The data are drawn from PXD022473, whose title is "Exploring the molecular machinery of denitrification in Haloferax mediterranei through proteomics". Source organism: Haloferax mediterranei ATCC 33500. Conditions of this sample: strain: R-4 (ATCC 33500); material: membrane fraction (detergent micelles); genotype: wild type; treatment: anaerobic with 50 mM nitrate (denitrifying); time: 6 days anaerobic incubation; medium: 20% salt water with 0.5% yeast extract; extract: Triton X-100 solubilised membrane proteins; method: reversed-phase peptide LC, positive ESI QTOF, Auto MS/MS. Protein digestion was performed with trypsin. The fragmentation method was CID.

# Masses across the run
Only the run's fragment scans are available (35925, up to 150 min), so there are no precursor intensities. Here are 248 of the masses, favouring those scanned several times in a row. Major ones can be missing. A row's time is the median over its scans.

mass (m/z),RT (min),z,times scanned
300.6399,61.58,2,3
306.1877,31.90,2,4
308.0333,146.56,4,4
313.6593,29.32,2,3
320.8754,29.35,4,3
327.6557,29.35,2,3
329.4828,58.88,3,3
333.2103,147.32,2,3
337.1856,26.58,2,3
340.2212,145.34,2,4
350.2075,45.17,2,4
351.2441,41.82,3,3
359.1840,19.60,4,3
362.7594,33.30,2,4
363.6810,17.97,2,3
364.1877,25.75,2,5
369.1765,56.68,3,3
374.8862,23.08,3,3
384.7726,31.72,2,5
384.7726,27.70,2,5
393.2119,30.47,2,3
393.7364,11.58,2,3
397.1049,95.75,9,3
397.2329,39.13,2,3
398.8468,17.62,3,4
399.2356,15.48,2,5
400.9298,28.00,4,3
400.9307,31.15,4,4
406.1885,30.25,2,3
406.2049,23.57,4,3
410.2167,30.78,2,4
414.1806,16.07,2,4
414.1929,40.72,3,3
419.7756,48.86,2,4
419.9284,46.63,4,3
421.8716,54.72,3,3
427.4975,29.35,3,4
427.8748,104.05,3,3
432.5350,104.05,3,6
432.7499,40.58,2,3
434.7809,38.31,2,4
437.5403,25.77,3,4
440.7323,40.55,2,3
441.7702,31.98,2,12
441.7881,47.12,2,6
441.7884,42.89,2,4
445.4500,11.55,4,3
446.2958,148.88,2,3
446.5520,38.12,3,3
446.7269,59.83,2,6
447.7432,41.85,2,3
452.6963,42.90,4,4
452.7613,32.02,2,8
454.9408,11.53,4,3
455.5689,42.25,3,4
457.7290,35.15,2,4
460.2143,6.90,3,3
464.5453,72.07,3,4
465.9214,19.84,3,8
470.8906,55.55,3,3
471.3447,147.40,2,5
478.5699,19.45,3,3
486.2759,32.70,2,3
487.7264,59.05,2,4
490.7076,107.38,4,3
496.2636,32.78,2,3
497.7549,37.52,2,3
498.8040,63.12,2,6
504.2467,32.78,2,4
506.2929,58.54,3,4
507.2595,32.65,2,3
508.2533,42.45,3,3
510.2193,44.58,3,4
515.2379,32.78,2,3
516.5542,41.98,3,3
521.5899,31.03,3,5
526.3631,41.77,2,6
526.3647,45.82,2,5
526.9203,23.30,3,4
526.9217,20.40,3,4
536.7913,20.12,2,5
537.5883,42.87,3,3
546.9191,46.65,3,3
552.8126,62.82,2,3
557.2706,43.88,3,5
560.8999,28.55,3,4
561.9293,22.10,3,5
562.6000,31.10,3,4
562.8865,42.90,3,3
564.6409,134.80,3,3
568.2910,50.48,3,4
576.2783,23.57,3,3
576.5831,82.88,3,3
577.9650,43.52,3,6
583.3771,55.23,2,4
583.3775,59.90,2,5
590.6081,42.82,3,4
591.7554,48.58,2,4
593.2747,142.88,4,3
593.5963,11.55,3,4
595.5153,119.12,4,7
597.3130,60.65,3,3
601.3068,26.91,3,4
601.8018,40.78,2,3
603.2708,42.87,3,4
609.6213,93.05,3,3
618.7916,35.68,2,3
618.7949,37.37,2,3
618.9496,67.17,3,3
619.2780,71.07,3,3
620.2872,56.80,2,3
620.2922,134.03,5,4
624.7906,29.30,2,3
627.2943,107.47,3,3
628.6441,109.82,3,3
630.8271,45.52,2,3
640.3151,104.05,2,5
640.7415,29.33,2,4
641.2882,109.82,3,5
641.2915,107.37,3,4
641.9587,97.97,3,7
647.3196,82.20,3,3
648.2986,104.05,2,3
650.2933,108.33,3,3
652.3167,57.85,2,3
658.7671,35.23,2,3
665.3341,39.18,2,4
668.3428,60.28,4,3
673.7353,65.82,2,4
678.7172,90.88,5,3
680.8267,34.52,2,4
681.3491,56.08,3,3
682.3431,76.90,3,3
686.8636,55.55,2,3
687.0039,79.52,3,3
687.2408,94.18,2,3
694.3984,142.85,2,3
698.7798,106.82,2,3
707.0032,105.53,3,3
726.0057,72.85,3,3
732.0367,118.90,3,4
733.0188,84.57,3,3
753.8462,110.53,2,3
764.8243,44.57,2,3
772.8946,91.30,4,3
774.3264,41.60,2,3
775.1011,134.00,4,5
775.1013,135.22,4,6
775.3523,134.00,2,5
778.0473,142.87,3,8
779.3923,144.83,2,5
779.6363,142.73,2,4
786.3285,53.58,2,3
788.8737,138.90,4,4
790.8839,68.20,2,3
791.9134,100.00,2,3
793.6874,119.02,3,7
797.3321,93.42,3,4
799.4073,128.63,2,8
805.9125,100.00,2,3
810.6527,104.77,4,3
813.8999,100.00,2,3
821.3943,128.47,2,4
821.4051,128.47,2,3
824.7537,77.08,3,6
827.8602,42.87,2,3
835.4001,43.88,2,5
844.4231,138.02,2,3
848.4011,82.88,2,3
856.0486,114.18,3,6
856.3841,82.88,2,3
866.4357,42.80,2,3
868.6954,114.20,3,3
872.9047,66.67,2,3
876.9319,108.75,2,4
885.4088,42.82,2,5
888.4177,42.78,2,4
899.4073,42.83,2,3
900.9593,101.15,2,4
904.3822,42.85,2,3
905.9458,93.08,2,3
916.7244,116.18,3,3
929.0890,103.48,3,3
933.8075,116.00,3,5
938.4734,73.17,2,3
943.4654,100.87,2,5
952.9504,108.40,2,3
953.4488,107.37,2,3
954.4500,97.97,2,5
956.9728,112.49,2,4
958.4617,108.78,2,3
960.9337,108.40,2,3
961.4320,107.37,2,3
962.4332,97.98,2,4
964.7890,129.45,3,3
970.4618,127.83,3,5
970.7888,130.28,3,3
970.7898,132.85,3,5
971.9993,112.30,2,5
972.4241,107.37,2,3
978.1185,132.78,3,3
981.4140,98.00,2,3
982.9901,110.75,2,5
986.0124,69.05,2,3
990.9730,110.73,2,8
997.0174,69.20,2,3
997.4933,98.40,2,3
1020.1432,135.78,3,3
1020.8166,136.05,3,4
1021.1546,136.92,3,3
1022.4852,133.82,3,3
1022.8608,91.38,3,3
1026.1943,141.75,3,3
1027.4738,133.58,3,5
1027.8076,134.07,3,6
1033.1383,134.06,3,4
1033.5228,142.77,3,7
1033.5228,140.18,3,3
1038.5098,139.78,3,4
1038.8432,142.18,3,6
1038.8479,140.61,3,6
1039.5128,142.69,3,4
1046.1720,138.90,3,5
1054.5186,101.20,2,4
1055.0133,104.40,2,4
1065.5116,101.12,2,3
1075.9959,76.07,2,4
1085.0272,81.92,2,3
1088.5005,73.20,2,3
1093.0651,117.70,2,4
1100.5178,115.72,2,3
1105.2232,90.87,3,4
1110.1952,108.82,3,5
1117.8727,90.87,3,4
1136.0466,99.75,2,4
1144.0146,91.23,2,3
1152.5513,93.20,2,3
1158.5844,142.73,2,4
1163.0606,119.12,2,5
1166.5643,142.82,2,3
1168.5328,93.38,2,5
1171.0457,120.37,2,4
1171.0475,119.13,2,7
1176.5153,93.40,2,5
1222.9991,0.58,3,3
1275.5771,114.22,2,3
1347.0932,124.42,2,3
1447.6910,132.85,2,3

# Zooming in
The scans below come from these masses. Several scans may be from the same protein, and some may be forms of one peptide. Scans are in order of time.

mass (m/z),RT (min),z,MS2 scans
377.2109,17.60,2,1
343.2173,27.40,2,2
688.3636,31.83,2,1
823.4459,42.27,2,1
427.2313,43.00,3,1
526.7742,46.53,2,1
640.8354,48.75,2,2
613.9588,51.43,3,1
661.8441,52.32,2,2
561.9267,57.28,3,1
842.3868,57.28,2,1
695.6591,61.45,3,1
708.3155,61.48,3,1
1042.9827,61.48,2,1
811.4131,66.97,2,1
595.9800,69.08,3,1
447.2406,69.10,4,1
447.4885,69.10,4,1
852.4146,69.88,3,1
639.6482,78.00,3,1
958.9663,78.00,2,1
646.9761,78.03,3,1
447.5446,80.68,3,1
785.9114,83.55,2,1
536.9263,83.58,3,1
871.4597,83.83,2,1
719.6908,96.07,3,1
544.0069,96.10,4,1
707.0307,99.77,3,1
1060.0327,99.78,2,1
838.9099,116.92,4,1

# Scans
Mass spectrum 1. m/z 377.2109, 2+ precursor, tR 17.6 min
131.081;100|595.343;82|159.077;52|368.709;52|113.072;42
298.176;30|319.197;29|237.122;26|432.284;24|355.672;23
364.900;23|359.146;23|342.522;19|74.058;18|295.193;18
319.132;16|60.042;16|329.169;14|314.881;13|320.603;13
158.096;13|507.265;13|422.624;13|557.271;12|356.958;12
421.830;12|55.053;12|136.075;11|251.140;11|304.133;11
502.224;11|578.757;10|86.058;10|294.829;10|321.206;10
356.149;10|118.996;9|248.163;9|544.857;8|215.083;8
Peak labels:
a2 131.081
immonium Y 136.075
b2 159.077
y2 248.163
y5^2 298.176
b3-H2O 304.133
y3 319.197
y4 432.284
y5 595.343
Sequence: GTYLATK
How sure: 90%
From: Molybdate transport protein (HFX_1982, I3R615)

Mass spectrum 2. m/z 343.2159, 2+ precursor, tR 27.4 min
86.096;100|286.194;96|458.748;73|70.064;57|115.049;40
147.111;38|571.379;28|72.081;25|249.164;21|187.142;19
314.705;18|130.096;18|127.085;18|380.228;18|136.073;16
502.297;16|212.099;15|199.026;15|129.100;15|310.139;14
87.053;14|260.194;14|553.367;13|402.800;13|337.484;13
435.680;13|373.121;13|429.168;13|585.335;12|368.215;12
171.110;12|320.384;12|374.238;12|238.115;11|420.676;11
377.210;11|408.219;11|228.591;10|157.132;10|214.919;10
Peak labels:
immonium P 70.064
immonium L/I 86.096
b2 115.049
y1-H2O 129.100
y1 147.111
b3 212.099
y2 260.194
y5^2 286.194
y6^2 314.705
b5-H2O 408.219
y5-H2O 553.367
y5 571.379
Sequence: GGPTILK
How sure: 95%
From: Molybdate transport protein (HFX_1982, I3R615)

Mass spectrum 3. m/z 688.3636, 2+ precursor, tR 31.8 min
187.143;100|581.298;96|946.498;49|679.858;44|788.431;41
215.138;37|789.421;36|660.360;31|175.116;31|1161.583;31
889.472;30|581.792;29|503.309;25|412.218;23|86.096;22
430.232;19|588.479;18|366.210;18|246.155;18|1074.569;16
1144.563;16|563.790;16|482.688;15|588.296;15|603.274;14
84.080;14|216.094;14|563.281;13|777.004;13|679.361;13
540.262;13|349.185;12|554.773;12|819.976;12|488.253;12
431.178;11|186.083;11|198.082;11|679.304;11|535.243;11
Peak labels:
immonium L/I 86.096
y1 175.116
a2 187.143
b2 215.138
y2 246.155
y7^2 366.210
b4-H2O 412.218
b4 430.232
y12^2 581.298
b6 588.296
y6 660.360
parent-H2O^2 679.361
parent-NH3^2 679.858
y8 788.431
y9 889.472
y10 946.498
y11 1074.569
y12-NH3 1144.563
y12 1161.583
Sequence: TISQGTGAAIETAR
How sure: 99%
From: Molybdate transport protein (HFX_1982, I3R615)

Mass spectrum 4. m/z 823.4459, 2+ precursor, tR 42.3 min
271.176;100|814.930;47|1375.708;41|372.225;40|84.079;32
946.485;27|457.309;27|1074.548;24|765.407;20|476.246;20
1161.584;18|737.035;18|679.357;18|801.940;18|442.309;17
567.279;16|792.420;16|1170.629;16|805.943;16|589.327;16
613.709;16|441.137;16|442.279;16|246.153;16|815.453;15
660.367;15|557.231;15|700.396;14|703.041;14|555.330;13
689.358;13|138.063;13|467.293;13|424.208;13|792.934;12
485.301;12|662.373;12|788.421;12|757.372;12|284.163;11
Against scan 3, the neutral mass is about 270.16 Da heavier. Recurring here: scan 3's y2, y6, y8, y10, y11 and y12. Moved by the same mass: scan 3's b2 to 485.301 (b4 here), b4 to 700.396 (b6 here).
Peak labels:
y2 246.153
b2 271.176
b3 372.225
a4 457.309
b4-H2O 467.293
y4 476.246
b4 485.301
y5 589.327
y6 660.367
y14-H2O^2 679.357
b6 700.396
y15-NH3^2 765.407
y8 788.421
parent-NH3^2 814.930
y10 946.485
y11 1074.548
y12 1161.584
b12 1170.629
y14 1375.708
Sequence: VK(carb)TISQGTGAAIETAR
How sure: 55%
Also possible: (carb)-VKTISQGTGAAIETAR 30%
Too few site-determining ions to place the modification firmly.
From: Molybdate transport protein (HFX_1982, I3R615)

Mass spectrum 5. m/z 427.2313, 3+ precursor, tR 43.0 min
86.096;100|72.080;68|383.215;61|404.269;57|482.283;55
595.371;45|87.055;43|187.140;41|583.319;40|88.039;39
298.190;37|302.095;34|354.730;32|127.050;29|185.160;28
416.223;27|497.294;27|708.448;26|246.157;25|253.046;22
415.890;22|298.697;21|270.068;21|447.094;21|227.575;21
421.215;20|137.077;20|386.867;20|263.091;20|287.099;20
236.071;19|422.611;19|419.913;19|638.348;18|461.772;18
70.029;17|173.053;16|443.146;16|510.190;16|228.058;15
Peak labels:
immonium V 72.080
immonium L/I 86.096
a1 87.055
immonium D 88.039
y2 246.157
b3-NH3 270.068
b3 287.099
y5^2 298.190
y6^2 354.730
y3 383.215
y7^2 404.269
y8^2 461.772
y4 482.283
y9^2 497.294
y11^2 583.319
y5 595.371
y6 708.448
Sequence: NGDADVILVHAR
How sure: 99%
From: Molybdate transport protein (HFX_1982, I3R615)

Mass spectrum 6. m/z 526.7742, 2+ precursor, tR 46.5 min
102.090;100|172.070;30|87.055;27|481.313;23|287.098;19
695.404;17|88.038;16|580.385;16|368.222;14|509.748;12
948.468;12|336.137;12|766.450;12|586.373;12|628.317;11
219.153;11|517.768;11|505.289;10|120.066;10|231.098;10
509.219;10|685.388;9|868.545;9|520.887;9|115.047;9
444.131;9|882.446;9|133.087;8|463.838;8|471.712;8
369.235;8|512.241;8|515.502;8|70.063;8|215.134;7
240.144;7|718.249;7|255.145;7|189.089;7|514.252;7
Relative to scan 5, this peptide measures about 227.14 Da lighter. Shared peaks include scan 5's b3. Moved by the same mass: scan 5's y4 to 255.145 (y2 here), y6 to 481.313 (y4 here).
Peak labels:
a1 87.055
immonium D 88.038
b2 172.070
y2 255.145
b3 287.098
y4 481.313
parent-H2O^2 517.768
y5 580.385
y6 695.404
y7 766.450
Sequence: NGDADVILVH
How sure: 99%
From: Molybdate transport protein (HFX_1982, I3R615)

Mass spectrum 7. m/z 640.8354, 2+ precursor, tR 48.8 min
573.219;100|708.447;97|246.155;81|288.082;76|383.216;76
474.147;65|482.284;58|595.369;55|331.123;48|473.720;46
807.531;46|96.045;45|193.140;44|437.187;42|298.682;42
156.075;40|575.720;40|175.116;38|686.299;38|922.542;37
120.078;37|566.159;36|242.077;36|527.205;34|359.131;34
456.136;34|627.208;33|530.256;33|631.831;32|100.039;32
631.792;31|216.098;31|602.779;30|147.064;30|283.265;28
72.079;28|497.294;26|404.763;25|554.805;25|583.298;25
Compared with scan 5, the neutral mass is about 0.98 Da heavier. The peaks in common include scan 5's y2, y3, y4, y5, y6 and y9^2. Moved by the same mass: that scan's b3 to 288.082.
Peak labels:
immonium V 72.079
y1 175.116
y2 246.155
b3 288.082
y3 383.216
b5-H2O 456.136
b5 474.147
y4 482.284
y9^2 497.294
y10^2 554.805
b6 573.219
y5 595.369
parent-H2O^2 631.831
b7 686.299
y6 708.447
y7 807.531
y8 922.542
Sequence: N(deam)GDADVILVHAR
How sure: 99%
From: Molybdate transport protein (HFX_1982, I3R615)

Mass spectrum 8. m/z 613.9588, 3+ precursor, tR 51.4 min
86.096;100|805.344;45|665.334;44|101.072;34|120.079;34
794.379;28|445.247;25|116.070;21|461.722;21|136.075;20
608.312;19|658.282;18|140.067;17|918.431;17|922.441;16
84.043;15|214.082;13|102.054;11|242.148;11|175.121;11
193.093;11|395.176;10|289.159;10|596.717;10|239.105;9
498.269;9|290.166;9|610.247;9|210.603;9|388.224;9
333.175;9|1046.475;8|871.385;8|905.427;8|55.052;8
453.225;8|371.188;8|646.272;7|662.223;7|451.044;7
Peak labels:
immonium E-H2O 84.043
immonium L/I 86.096
immonium Q 101.072
immonium E 102.054
immonium F 120.079
immonium Y 136.075
y1 175.121
int. LQ 242.148
y2 289.159
y6^2 333.175
int. LQE 371.188
y3 388.224
y4 445.247
y8^2 461.722
y5 608.312
b6 658.282
y6 665.334
y7 794.379
b7 805.344
y8-NH3 905.427
b8 918.431
y8 922.441
b9 1046.475
Sequence: RGAEDEFLQEGYGVNR
How sure: 99%
From: Molybdate transport protein (HFX_1982, I3R615)

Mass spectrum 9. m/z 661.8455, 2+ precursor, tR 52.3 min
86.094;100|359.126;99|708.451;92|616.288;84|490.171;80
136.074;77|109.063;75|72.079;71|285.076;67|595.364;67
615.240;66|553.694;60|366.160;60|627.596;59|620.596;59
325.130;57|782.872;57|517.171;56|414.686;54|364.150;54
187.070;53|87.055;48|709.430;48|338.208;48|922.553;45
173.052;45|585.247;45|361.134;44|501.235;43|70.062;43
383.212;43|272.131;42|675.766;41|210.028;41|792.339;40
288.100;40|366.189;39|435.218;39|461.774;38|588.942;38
Peak labels: no ion series assigned
Sequence: none found

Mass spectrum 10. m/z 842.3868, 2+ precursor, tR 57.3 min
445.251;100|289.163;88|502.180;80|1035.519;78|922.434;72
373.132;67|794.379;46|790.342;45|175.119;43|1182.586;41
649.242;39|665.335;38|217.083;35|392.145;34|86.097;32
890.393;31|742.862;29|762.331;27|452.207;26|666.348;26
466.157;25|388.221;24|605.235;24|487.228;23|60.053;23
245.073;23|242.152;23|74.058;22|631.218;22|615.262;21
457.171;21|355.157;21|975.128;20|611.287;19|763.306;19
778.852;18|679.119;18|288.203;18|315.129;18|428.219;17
Compared with scan 8, the neutral mass is about 156.10 Da lighter. Shared peaks include that scan's y1, y2, y4, y6, y7 and y8. Shifted by that mass: that scan's b6 to 502.180 (b5 here), b7 to 649.242 (b6 here), b8 to 762.331 (b7 here), b9 to 890.393 (b8 here).
Peak labels:
immonium L/I 86.097
y1 175.119
y2 289.163
int. QEG 315.129
b4 373.132
int. DEF 392.145
y4-NH3 428.219
y4 445.251
b5 502.180
b6 649.242
y6 665.335
b7 762.331
y7 794.379
b8 890.393
y8 922.434
y9 1035.519
y10 1182.586
Sequence: GAEDEFLQEGYGVNR
How sure: 99%
From: Molybdate transport protein (HFX_1982, I3R615)

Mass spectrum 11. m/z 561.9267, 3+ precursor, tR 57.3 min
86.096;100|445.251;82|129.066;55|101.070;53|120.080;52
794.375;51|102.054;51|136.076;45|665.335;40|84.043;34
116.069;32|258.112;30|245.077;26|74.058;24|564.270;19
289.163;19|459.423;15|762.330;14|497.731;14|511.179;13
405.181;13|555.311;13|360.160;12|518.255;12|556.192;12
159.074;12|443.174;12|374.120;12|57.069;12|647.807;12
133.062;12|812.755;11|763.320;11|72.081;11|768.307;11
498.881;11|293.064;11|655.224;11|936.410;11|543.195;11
The same neutral mass as scan 10, in a different charge state and at about the same time. Shared peaks include that scan's b7, y2, y4, y6 and y7.
Peak labels:
immonium V 72.081
immonium E-H2O 84.043
immonium L/I 86.096
a2 101.070
immonium E 102.054
immonium F 120.080
b2 129.066
immonium Y 136.076
int. ED 245.077
b3 258.112
y2 289.163
int. EDE 374.120
y4 445.251
y9^2 518.255
y11-NH3^2 647.807
y6 665.335
b7 762.330
y7 794.375
Sequence: GAEDEFLQEGYGVNR
How sure: 99%
From: Molybdate transport protein (HFX_1982, I3R615)

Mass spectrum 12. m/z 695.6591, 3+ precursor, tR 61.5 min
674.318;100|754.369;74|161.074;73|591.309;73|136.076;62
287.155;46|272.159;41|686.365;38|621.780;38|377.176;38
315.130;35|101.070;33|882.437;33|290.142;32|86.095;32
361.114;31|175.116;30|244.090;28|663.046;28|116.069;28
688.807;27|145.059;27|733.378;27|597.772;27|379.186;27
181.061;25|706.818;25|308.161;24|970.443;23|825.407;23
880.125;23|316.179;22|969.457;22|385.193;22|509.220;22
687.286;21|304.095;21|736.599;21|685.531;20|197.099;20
Peak labels:
immonium L/I 86.095
immonium Q 101.070
immonium Y 136.076
int. SG 145.059
a2 161.074
y1 175.116
int. DQ 244.090
y5-H2O^2 287.155
y2 290.142
int. MGD 304.095
int. QAD 315.130
b4 361.114
y3 377.176
y5 591.309
y11-H2O^2 597.772
b7 674.318
y6 754.369
y7 825.407
y8 882.437
y9 969.457
b10-H2O 970.443
Sequence: GMGDTLVQADQSGAYTLSDR
How sure: 99%
From: Molybdate transport protein (HFX_1982, I3R615)

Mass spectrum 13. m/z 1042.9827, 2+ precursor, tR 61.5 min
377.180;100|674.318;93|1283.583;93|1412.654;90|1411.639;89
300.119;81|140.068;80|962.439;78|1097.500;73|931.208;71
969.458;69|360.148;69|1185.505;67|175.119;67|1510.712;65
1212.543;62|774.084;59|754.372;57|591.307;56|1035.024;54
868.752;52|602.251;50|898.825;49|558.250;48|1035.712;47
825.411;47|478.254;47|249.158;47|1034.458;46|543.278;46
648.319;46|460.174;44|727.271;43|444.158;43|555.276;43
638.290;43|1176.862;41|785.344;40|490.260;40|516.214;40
Same neutral mass as scan 12, at another charge and at about the same time. Recurring here: scan 12's b7, y1, y3, y5, y6, y7 and y9.
Peak labels:
y1 175.119
y3-NH3 360.148
y3 377.180
b5-H2O 444.158
y4 490.260
y5 591.307
b7 674.318
y6 754.372
b8-NH3 785.344
y7 825.411
y9 969.458
parent-NH3^2 1034.458
b12-H2O 1185.505
y11 1212.543
y12 1283.583
y13 1411.639
y13 iso1 1412.654
y14 1510.712
Sequence: GMGDTLVQADQSGAYTLSDR
How sure: 99%
From: Molybdate transport protein (HFX_1982, I3R615)

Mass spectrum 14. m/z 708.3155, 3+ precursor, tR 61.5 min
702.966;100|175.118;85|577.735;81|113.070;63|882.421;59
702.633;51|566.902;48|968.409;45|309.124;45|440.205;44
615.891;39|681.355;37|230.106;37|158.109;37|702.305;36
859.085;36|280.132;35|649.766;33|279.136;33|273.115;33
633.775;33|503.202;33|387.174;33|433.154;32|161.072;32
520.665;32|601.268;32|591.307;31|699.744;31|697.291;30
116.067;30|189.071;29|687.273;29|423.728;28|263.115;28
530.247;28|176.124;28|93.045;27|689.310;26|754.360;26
Peak labels:
a2 161.072
y1 175.118
b2 189.071
y2-NH3 273.115
y5 591.307
parent-H2O^3 702.305
parent-NH3^3 702.633
parent-NH3^3 iso1 702.966
y6 754.360
y8 882.421
Sequence: GMGDTLVQADQSGAYTLSDR with a potassium ion in place of a proton (+37.956 Da) (unlocalised)
How sure: 40%
From: Molybdate transport protein (HFX_1982, I3R615), if the peptide is right

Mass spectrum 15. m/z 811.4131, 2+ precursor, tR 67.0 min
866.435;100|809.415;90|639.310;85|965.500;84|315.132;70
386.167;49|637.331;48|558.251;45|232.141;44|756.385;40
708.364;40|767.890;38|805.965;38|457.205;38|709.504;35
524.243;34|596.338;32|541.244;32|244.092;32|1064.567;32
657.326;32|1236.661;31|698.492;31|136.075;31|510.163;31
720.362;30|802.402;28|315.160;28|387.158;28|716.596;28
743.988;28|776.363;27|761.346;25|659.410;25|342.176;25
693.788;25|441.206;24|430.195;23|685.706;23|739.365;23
Peak labels:
immonium Y 136.075
y2 232.141
b3 244.092
b4 315.132
b5 386.167
b6 457.205
y4 524.243
b7 558.251
y5 637.331
b8-H2O 639.310
b8 657.326
y6 708.364
b9 756.385
parent-H2O^2 802.402
y7 809.415
y8 866.435
y9 965.500
y10 1064.567
y12 1236.661
Sequence: DAGAAATVVGTALYEGR
How sure: 99%
From: 1-(5-phosphoribosyl)-5-[(5-phosphoribosylamino)methylideneamino] imidazole-4-carboxamide isomerase (hisA, I3R8T5)

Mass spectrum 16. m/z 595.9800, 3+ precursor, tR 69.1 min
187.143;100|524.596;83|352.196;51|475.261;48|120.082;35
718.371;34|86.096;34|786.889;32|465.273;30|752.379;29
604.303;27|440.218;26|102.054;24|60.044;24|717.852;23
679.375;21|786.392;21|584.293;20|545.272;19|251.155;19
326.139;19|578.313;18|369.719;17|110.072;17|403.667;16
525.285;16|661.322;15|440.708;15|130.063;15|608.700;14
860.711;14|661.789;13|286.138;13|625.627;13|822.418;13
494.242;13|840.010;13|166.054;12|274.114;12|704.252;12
Peak labels:
immonium L/I 86.096
immonium E 102.054
immonium H 110.072
immonium F 120.082
a2 187.143
int. LDG 286.138
b3 352.196
y8^2 440.218
y4 475.261
y14^3 524.596
y10-H2O^2 545.272
y5 604.303
y12^2 661.322
b6 679.375
y14^2 786.392
y14^2 iso1 786.889
Sequence: TLHLVDLDGAFEGDRK
How sure: 99%
From: 1-(5-phosphoribosyl)-5-[(5-phosphoribosylamino)methylideneamino] imidazole-4-carboxamide isomerase (hisA, I3R8T5)

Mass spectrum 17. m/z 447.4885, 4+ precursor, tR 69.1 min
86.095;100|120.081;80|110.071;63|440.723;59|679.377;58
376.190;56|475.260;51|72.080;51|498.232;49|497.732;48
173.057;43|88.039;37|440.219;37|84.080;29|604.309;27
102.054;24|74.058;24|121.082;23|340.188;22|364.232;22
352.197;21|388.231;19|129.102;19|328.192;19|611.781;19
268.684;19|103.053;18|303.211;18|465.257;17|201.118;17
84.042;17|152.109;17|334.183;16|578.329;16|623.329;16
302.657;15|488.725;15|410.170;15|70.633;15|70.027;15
Peak labels:
immonium V 72.080
immonium K-NH3 84.080
immonium L/I 86.095
immonium D 88.039
immonium E 102.054
immonium H 110.071
immonium F 120.081
y1-H2O 129.102
y2^2 152.109
int. DG 173.057
y5^2 302.657
y2 303.211
b3-H2O 334.183
b6^2 340.188
b3 352.197
int. LHL 364.232
y6^2 376.190
y8^2 440.219
y8^2 iso1 440.723
y4 475.260
y9-H2O^2 488.725
y9^2 497.732
y9^2 iso1 498.232
y5 604.309
y11^2 611.781
b6 679.377
Sequence: TLHLVDLDGAFEGDRK selected as M+1
How sure: 99%
From: 1-(5-phosphoribosyl)-5-[(5-phosphoribosylamino)methylideneamino] imidazole-4-carboxamide isomerase (hisA, I3R8T5)

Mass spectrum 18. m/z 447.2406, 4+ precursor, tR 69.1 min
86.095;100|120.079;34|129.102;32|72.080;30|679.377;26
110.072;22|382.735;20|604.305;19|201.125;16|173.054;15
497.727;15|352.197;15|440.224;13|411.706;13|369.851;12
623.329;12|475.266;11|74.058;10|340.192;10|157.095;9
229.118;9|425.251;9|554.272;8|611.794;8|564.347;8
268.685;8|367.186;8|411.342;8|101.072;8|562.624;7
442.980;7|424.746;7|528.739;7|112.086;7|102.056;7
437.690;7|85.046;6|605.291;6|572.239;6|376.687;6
Same neutral mass as scan 16, at another charge and at about the same time. The peaks in common include that scan's b3, b6, y4, y5 and y8^2.
Peak labels:
immonium V 72.080
immonium L/I 86.095
immonium E 102.056
immonium H 110.072
immonium R-NH3 112.086
immonium F 120.079
y1-H2O 129.102
int. DG 173.054
int. DL-CO 201.125
int. DL 229.118
b6^2 340.192
b3 352.197
y6-H2O^2 367.186
y10^3 369.851
y7^2 411.706
y8^2 440.224
parent-NH3^4 442.980
y4 475.266
y9^2 497.727
y10^2 554.272
b5 564.347
y5 604.305
y11^2 611.794
b6 679.377
Sequence: TLHLVDLDGAFEGDRK
How sure: 90%
From: 1-(5-phosphoribosyl)-5-[(5-phosphoribosylamino)methylideneamino] imidazole-4-carboxamide isomerase (hisA, I3R8T5)

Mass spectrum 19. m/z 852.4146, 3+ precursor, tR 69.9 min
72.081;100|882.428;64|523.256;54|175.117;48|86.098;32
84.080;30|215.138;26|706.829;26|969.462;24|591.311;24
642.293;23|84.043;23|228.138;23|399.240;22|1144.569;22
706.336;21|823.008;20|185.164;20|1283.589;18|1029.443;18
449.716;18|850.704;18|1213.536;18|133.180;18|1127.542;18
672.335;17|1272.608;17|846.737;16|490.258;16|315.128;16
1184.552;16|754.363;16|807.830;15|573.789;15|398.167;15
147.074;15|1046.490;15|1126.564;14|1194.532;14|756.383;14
Peak labels: no ion series assigned
Sequence: no peptide assigned

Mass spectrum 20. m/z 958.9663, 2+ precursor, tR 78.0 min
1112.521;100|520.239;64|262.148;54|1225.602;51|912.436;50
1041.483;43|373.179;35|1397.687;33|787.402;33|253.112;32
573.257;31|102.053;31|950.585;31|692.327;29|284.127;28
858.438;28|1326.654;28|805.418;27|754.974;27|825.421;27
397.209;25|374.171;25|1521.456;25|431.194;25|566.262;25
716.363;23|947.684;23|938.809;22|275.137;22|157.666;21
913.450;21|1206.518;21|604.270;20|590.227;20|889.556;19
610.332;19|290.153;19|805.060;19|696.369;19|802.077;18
Peak labels:
y2 262.148
b3-H2O 284.127
b4 373.179
b5 520.239
b6-H2O 573.257
b7 692.327
y6 696.369
b8-H2O 787.402
b8 805.418
y7 825.421
b9-H2O 858.438
y8 912.436
y9 1041.483
y10 1112.521
y11 1225.602
y12 1326.654
y13 1397.687
Sequence: ATEAFATIAESESTFVSR
How sure: 99%
From: Molybdate transport protein (HFX_1982, I3R615)

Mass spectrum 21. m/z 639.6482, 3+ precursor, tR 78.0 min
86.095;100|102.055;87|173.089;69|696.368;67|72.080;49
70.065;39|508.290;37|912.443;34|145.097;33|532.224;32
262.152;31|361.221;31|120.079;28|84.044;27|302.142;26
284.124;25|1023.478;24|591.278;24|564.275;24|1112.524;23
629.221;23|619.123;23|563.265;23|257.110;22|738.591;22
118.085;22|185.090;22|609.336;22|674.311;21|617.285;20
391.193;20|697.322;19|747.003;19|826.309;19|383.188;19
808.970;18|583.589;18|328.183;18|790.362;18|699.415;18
Same neutral mass as scan 20, in a different charge state and at about the same time. Shared peaks include scan 20's y2, y6, y8 and y10.
Peak labels:
immonium V 72.080
immonium E-H2O 84.044
immonium L/I 86.095
immonium E 102.055
immonium F 120.079
a2 145.097
y2 262.152
b3-H2O 284.124
y3 361.221
y4 508.290
b6 591.278
y5 609.336
b7-H2O 674.311
y6 696.368
y8 912.443
y9-H2O 1023.478
y10 1112.524
Sequence: ATEAFATIAESESTFVSR
How sure: 99%
From: Molybdate transport protein (HFX_1982, I3R615)

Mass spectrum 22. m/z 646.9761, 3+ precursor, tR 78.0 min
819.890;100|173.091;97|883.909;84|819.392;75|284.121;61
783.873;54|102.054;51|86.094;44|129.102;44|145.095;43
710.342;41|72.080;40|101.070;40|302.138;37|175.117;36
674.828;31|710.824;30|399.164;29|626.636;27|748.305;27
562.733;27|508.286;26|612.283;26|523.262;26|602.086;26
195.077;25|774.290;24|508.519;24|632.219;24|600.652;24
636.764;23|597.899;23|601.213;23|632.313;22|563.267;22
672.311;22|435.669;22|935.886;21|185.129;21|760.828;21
Peak labels:
immonium V 72.080
immonium L/I 86.094
immonium E 102.054
a2 145.095
b2 173.091
y1 175.117
int. IA 185.129
b3-H2O 284.121
b3 302.138
y4 508.286
y12^2 674.828
y13^2 710.342
y14^2 783.873
y15^2 819.392
y15^2 iso1 819.890
y16^2 883.909
Sequence: ATEAFATIAESESTFVSR and a sodium ion in place of a proton (+21.982 Da), position not fixed by the fragments
How sure: 40%
From: Molybdate transport protein (HFX_1982, I3R615), if the peptide is right

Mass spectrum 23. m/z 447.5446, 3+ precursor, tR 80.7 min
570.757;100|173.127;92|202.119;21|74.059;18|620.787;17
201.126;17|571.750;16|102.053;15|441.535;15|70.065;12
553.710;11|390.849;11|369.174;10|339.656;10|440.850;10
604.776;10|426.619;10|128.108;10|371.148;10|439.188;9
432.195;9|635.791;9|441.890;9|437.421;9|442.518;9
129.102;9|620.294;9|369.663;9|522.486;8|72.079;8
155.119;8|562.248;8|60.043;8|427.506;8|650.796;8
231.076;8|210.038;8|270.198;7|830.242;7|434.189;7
Peak labels: no ion series assigned
Sequence: unknown

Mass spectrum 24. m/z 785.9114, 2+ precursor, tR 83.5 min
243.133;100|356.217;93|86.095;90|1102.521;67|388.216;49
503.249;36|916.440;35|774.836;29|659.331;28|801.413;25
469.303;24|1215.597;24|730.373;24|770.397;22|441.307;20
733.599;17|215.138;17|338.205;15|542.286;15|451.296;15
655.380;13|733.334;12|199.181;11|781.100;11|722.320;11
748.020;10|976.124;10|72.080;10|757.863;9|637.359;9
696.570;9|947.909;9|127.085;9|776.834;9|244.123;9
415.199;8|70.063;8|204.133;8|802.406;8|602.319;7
Peak labels:
immonium P 70.063
immonium V 72.080
immonium L/I 86.095
y2 204.133
a2 215.138
b2 243.133
b3-H2O 338.205
b3 356.217
y4 388.216
int. IWD 415.199
a4 441.307
b4-H2O 451.296
b4 469.303
y5 503.249
y6 602.319
b5-H2O 637.359
b5 655.380
y7 659.331
y8 730.373
b6 770.397
y9 801.413
y10 916.440
y11 1102.521
y12 1215.597
Sequence: ELLIWDAAGVDPSGK
How sure: 99%
From: Molybdate transport protein (HFX_1982, I3R615)

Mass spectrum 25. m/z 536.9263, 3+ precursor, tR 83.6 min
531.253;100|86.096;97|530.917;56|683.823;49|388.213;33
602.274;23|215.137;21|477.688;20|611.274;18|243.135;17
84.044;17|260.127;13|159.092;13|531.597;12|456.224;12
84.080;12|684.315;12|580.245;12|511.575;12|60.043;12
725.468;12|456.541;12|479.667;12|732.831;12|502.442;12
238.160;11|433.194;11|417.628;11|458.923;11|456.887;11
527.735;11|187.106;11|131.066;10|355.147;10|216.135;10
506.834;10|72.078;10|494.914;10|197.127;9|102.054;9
Peak labels: no ion series assigned
Sequence: no peptide assigned

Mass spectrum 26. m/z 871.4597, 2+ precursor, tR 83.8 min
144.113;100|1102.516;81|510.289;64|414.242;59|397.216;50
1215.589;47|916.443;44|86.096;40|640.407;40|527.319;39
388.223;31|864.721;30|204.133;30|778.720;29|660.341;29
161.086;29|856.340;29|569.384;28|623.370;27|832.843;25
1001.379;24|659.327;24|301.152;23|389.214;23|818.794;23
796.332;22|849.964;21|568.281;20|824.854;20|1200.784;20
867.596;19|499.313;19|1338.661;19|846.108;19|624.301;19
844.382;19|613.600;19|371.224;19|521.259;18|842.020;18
Relative to scan 24, the neutral mass is about 171.10 Da heavier. The peaks in common include scan 24's y2, y4, y7, y10, y11 and y12. Moved by the same mass: scan 24's b3 to 527.319 (b4 here), b4 to 640.407 (b5 here).
Peak labels:
immonium L/I 86.096
a1 144.113
y2 204.133
b2 301.152
y4 388.223
b3-NH3 397.216
b3 414.242
b4-NH3 510.289
b4 527.319
b5-NH3 623.370
b5 640.407
y7 659.327
y10 916.443
y11 1102.516
y12 1215.589
Sequence: K(carb)ELLIWDAAGVDPSGK
How sure: 85%
From: Molybdate transport protein (HFX_1982, I3R615)

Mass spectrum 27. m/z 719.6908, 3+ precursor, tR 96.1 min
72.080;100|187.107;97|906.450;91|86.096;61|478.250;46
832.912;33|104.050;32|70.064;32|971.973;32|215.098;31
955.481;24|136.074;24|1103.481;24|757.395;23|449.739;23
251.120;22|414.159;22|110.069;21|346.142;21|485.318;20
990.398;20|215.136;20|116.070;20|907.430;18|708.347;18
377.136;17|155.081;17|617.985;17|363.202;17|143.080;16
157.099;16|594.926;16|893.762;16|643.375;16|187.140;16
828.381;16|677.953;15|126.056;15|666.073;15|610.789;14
Peak labels:
immonium P 70.064
immonium V 72.080
immonium L/I 86.096
immonium M 104.050
int. GP 155.081
int. VG 157.099
a2 187.107
b3 346.142
int. PSND 414.159
y9^2 449.739
y10^2 478.250
y16^2 832.912
y17^2 906.450
y10 955.481
y18^2 971.973
b8 990.398
b9 1103.481
Sequence: DVMFNDFVIVGPSNDPAGIK with a sodium ion in place of a proton (+21.982 Da) (unlocalised)
How sure: 40%
From: Molybdate transport protein (HFX_1982, I3R615), if the peptide is right

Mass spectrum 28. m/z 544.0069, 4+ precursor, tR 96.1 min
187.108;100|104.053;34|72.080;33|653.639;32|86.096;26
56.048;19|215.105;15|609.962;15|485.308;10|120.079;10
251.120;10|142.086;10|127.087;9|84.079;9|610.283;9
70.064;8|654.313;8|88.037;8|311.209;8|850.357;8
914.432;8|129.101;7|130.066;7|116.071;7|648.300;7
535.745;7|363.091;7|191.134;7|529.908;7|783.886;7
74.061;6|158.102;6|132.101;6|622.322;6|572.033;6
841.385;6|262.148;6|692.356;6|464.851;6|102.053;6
Peak labels: no ion series assigned
Sequence: no confident match

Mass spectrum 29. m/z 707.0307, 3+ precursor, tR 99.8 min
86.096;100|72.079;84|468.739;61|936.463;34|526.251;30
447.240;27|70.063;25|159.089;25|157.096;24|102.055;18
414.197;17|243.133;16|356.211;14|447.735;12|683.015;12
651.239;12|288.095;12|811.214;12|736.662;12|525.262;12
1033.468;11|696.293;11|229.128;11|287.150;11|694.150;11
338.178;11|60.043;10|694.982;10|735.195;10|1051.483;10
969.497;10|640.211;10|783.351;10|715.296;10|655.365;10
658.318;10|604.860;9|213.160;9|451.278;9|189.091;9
Peak labels:
immonium S 60.043
immonium P 70.063
immonium V 72.079
immonium L/I 86.096
a1 102.055
int. GV 157.096
immonium W 159.089
int. GK(carb) 229.128
b2 243.133
y2 338.178
b3 356.211
y7^2 468.739
y8^2 526.251
b5 655.365
y7 936.463
b9 969.497
y8-H2O 1033.468
y8 1051.483
Sequence: ELLIWDAAGVDPSGK(carb)WYR
How sure: 40%
From: Molybdate transport protein (HFX_1982, I3R615), if the peptide is right

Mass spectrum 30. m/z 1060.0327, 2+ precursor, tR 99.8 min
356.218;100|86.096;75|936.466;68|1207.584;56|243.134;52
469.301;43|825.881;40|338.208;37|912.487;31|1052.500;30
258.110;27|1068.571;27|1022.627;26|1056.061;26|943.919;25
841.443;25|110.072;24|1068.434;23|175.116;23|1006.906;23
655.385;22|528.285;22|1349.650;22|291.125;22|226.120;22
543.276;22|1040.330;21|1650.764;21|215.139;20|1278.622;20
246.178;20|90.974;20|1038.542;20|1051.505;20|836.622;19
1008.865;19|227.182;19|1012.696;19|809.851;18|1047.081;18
Compared with scan 24, this peptide measures about 548.24 Da heavier. Recurring here: scan 24's b2, b3, b4 and b5. Shifted by that mass: that scan's y4 to 936.466 (y7 here), y5 to 1051.505 (y8 here), y7 to 1207.584 (y10 here), y8 to 1278.622 (y11 here), y9 to 1349.650 (y12 here).
Peak labels:
immonium L/I 86.096
y1 175.116
a2 215.139
b2 243.134
int. DAA 258.110
b3-H2O 338.208
b3 356.218
b4 469.301
int. LIWD 528.285
b5 655.385
y14^2 825.881
b7 841.443
b8 912.487
y7 936.466
y8 1051.505
b10 1068.571
y10 1207.584
y11 1278.622
y12 1349.650
y14 1650.764
Sequence: ELLIWDAAGVDPSGK(carb)WYR
How sure: 65%
From: Molybdate transport protein (HFX_1982, I3R615), if the peptide is right

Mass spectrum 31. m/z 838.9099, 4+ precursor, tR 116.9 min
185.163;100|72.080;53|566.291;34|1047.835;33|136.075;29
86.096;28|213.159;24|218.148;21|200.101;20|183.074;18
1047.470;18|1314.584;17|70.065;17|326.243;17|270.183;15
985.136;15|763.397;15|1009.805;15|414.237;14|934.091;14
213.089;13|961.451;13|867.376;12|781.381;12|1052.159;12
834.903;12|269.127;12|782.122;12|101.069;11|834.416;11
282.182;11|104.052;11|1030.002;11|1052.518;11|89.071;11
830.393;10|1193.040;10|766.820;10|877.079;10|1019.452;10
Peak labels:
immonium P 70.065
immonium V 72.080
immonium L/I 86.096
immonium M 104.052
immonium Y 136.075
a2 185.163
int. PD 213.089
b2 213.159
y2 218.148
b3 326.243
y11^2 566.291
y7 763.397
y22^2 1193.040
y24^2 1314.584
Sequence: VILGTAAVENPDIVAELAEDYPDGVMVSLDAK with a calcium ion in place of two protons (+37.947 Da) (unlocalised)
How sure: 40%
From: 1-(5-phosphoribosyl)-5-[(5-phosphoribosylamino)methylideneamino] imidazole-4-carboxamide isomerase (hisA, I3R8T5), if the peptide is right

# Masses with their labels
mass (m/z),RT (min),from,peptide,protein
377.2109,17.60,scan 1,GTYLATK,Molybdate transport protein (I3R615)
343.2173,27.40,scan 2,GGPTILK,Molybdate transport protein (I3R615)
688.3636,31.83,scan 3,TISQGTGAAIETAR,Molybdate transport protein (I3R615)
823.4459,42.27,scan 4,VK(carb)TISQGTGAAIETAR (site uncertain),Molybdate transport protein (I3R615)
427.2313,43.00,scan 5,NGDADVILVHAR,Molybdate transport protein (I3R615)
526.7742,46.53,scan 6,NGDADVILVH,Molybdate transport protein (I3R615)
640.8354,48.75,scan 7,N(deam)GDADVILVHAR,Molybdate transport protein (I3R615)
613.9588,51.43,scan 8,RGAEDEFLQEGYGVNR,Molybdate transport protein (I3R615)
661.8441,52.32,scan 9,no label,-
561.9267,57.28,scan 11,GAEDEFLQEGYGVNR,Molybdate transport protein (I3R615)
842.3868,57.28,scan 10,GAEDEFLQEGYGVNR,Molybdate transport protein (I3R615)
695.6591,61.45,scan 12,GMGDTLVQADQSGAYTLSDR,Molybdate transport protein (I3R615)
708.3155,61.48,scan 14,GMGDTLVQADQSGAYTLSDR + a potassium ion in place of a proton (+37.956 Da) (site open) (only a guess),"Molybdate transport protein (I3R615), if the peptide is right"
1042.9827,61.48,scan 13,GMGDTLVQADQSGAYTLSDR,Molybdate transport protein (I3R615)
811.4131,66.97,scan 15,DAGAAATVVGTALYEGR,hisA
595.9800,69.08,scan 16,TLHLVDLDGAFEGDRK,hisA
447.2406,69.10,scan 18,TLHLVDLDGAFEGDRK,hisA
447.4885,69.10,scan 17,TLHLVDLDGAFEGDRK selected as M+1,hisA
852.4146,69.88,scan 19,no label,-
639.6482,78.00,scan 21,ATEAFATIAESESTFVSR,Molybdate transport protein (I3R615)
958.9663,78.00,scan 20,ATEAFATIAESESTFVSR,Molybdate transport protein (I3R615)
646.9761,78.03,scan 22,"ATEAFATIAESESTFVSR, carrying a sodium ion in place of a proton (+21.982 Da) at an undetermined site (only a guess)","Molybdate transport protein (I3R615), if the peptide is right"
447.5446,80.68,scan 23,no label,-
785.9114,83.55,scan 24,ELLIWDAAGVDPSGK,Molybdate transport protein (I3R615)
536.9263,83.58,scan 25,no label,-
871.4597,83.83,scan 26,K(carb)ELLIWDAAGVDPSGK,Molybdate transport protein (I3R615)
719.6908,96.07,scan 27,"DVMFNDFVIVGPSNDPAGIK, carrying a sodium ion in place of a proton (+21.982 Da) at an undetermined site (only a guess)","Molybdate transport protein (I3R615), if the peptide is right"
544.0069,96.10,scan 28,no label,-
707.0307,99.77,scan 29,ELLIWDAAGVDPSGK(carb)WYR (only a guess),"Molybdate transport protein (I3R615), if the peptide is right"
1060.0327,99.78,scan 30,ELLIWDAAGVDPSGK(carb)WYR (uncertain),"Molybdate transport protein (I3R615), if the peptide is right"
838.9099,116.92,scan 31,"VILGTAAVENPDIVAELAEDYPDGVMVSLDAK and a calcium ion in place of two protons (+37.947 Da), position not fixed by the fragments (only a guess)","hisA, if the peptide is right"

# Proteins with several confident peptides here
- Scans 1, 2, 3, 4, 5, 6, 7, 8, 10, 11, 12, 13, 20, 21, 24 and 26: 12 peptides of Molybdate transport protein (HFX_1982, I3R615). These scans cover residues 86-128, 154-171, 180-195, 203-229 and 244-250 of its 351 residues. Scans 14, 22, 27, 29 and 30 may belong here too.
- Scans 15, 16, 17 and 18: 2 peptides of 1-(5-phosphoribosyl)-5-[(5-phosphoribosylamino)methylideneamino] imidazole-4-carboxamide isomerase (hisA, I3R8T5). These scans cover residues 49-64 and 213-229 of its 238 residues. Scan 31 may belong here too.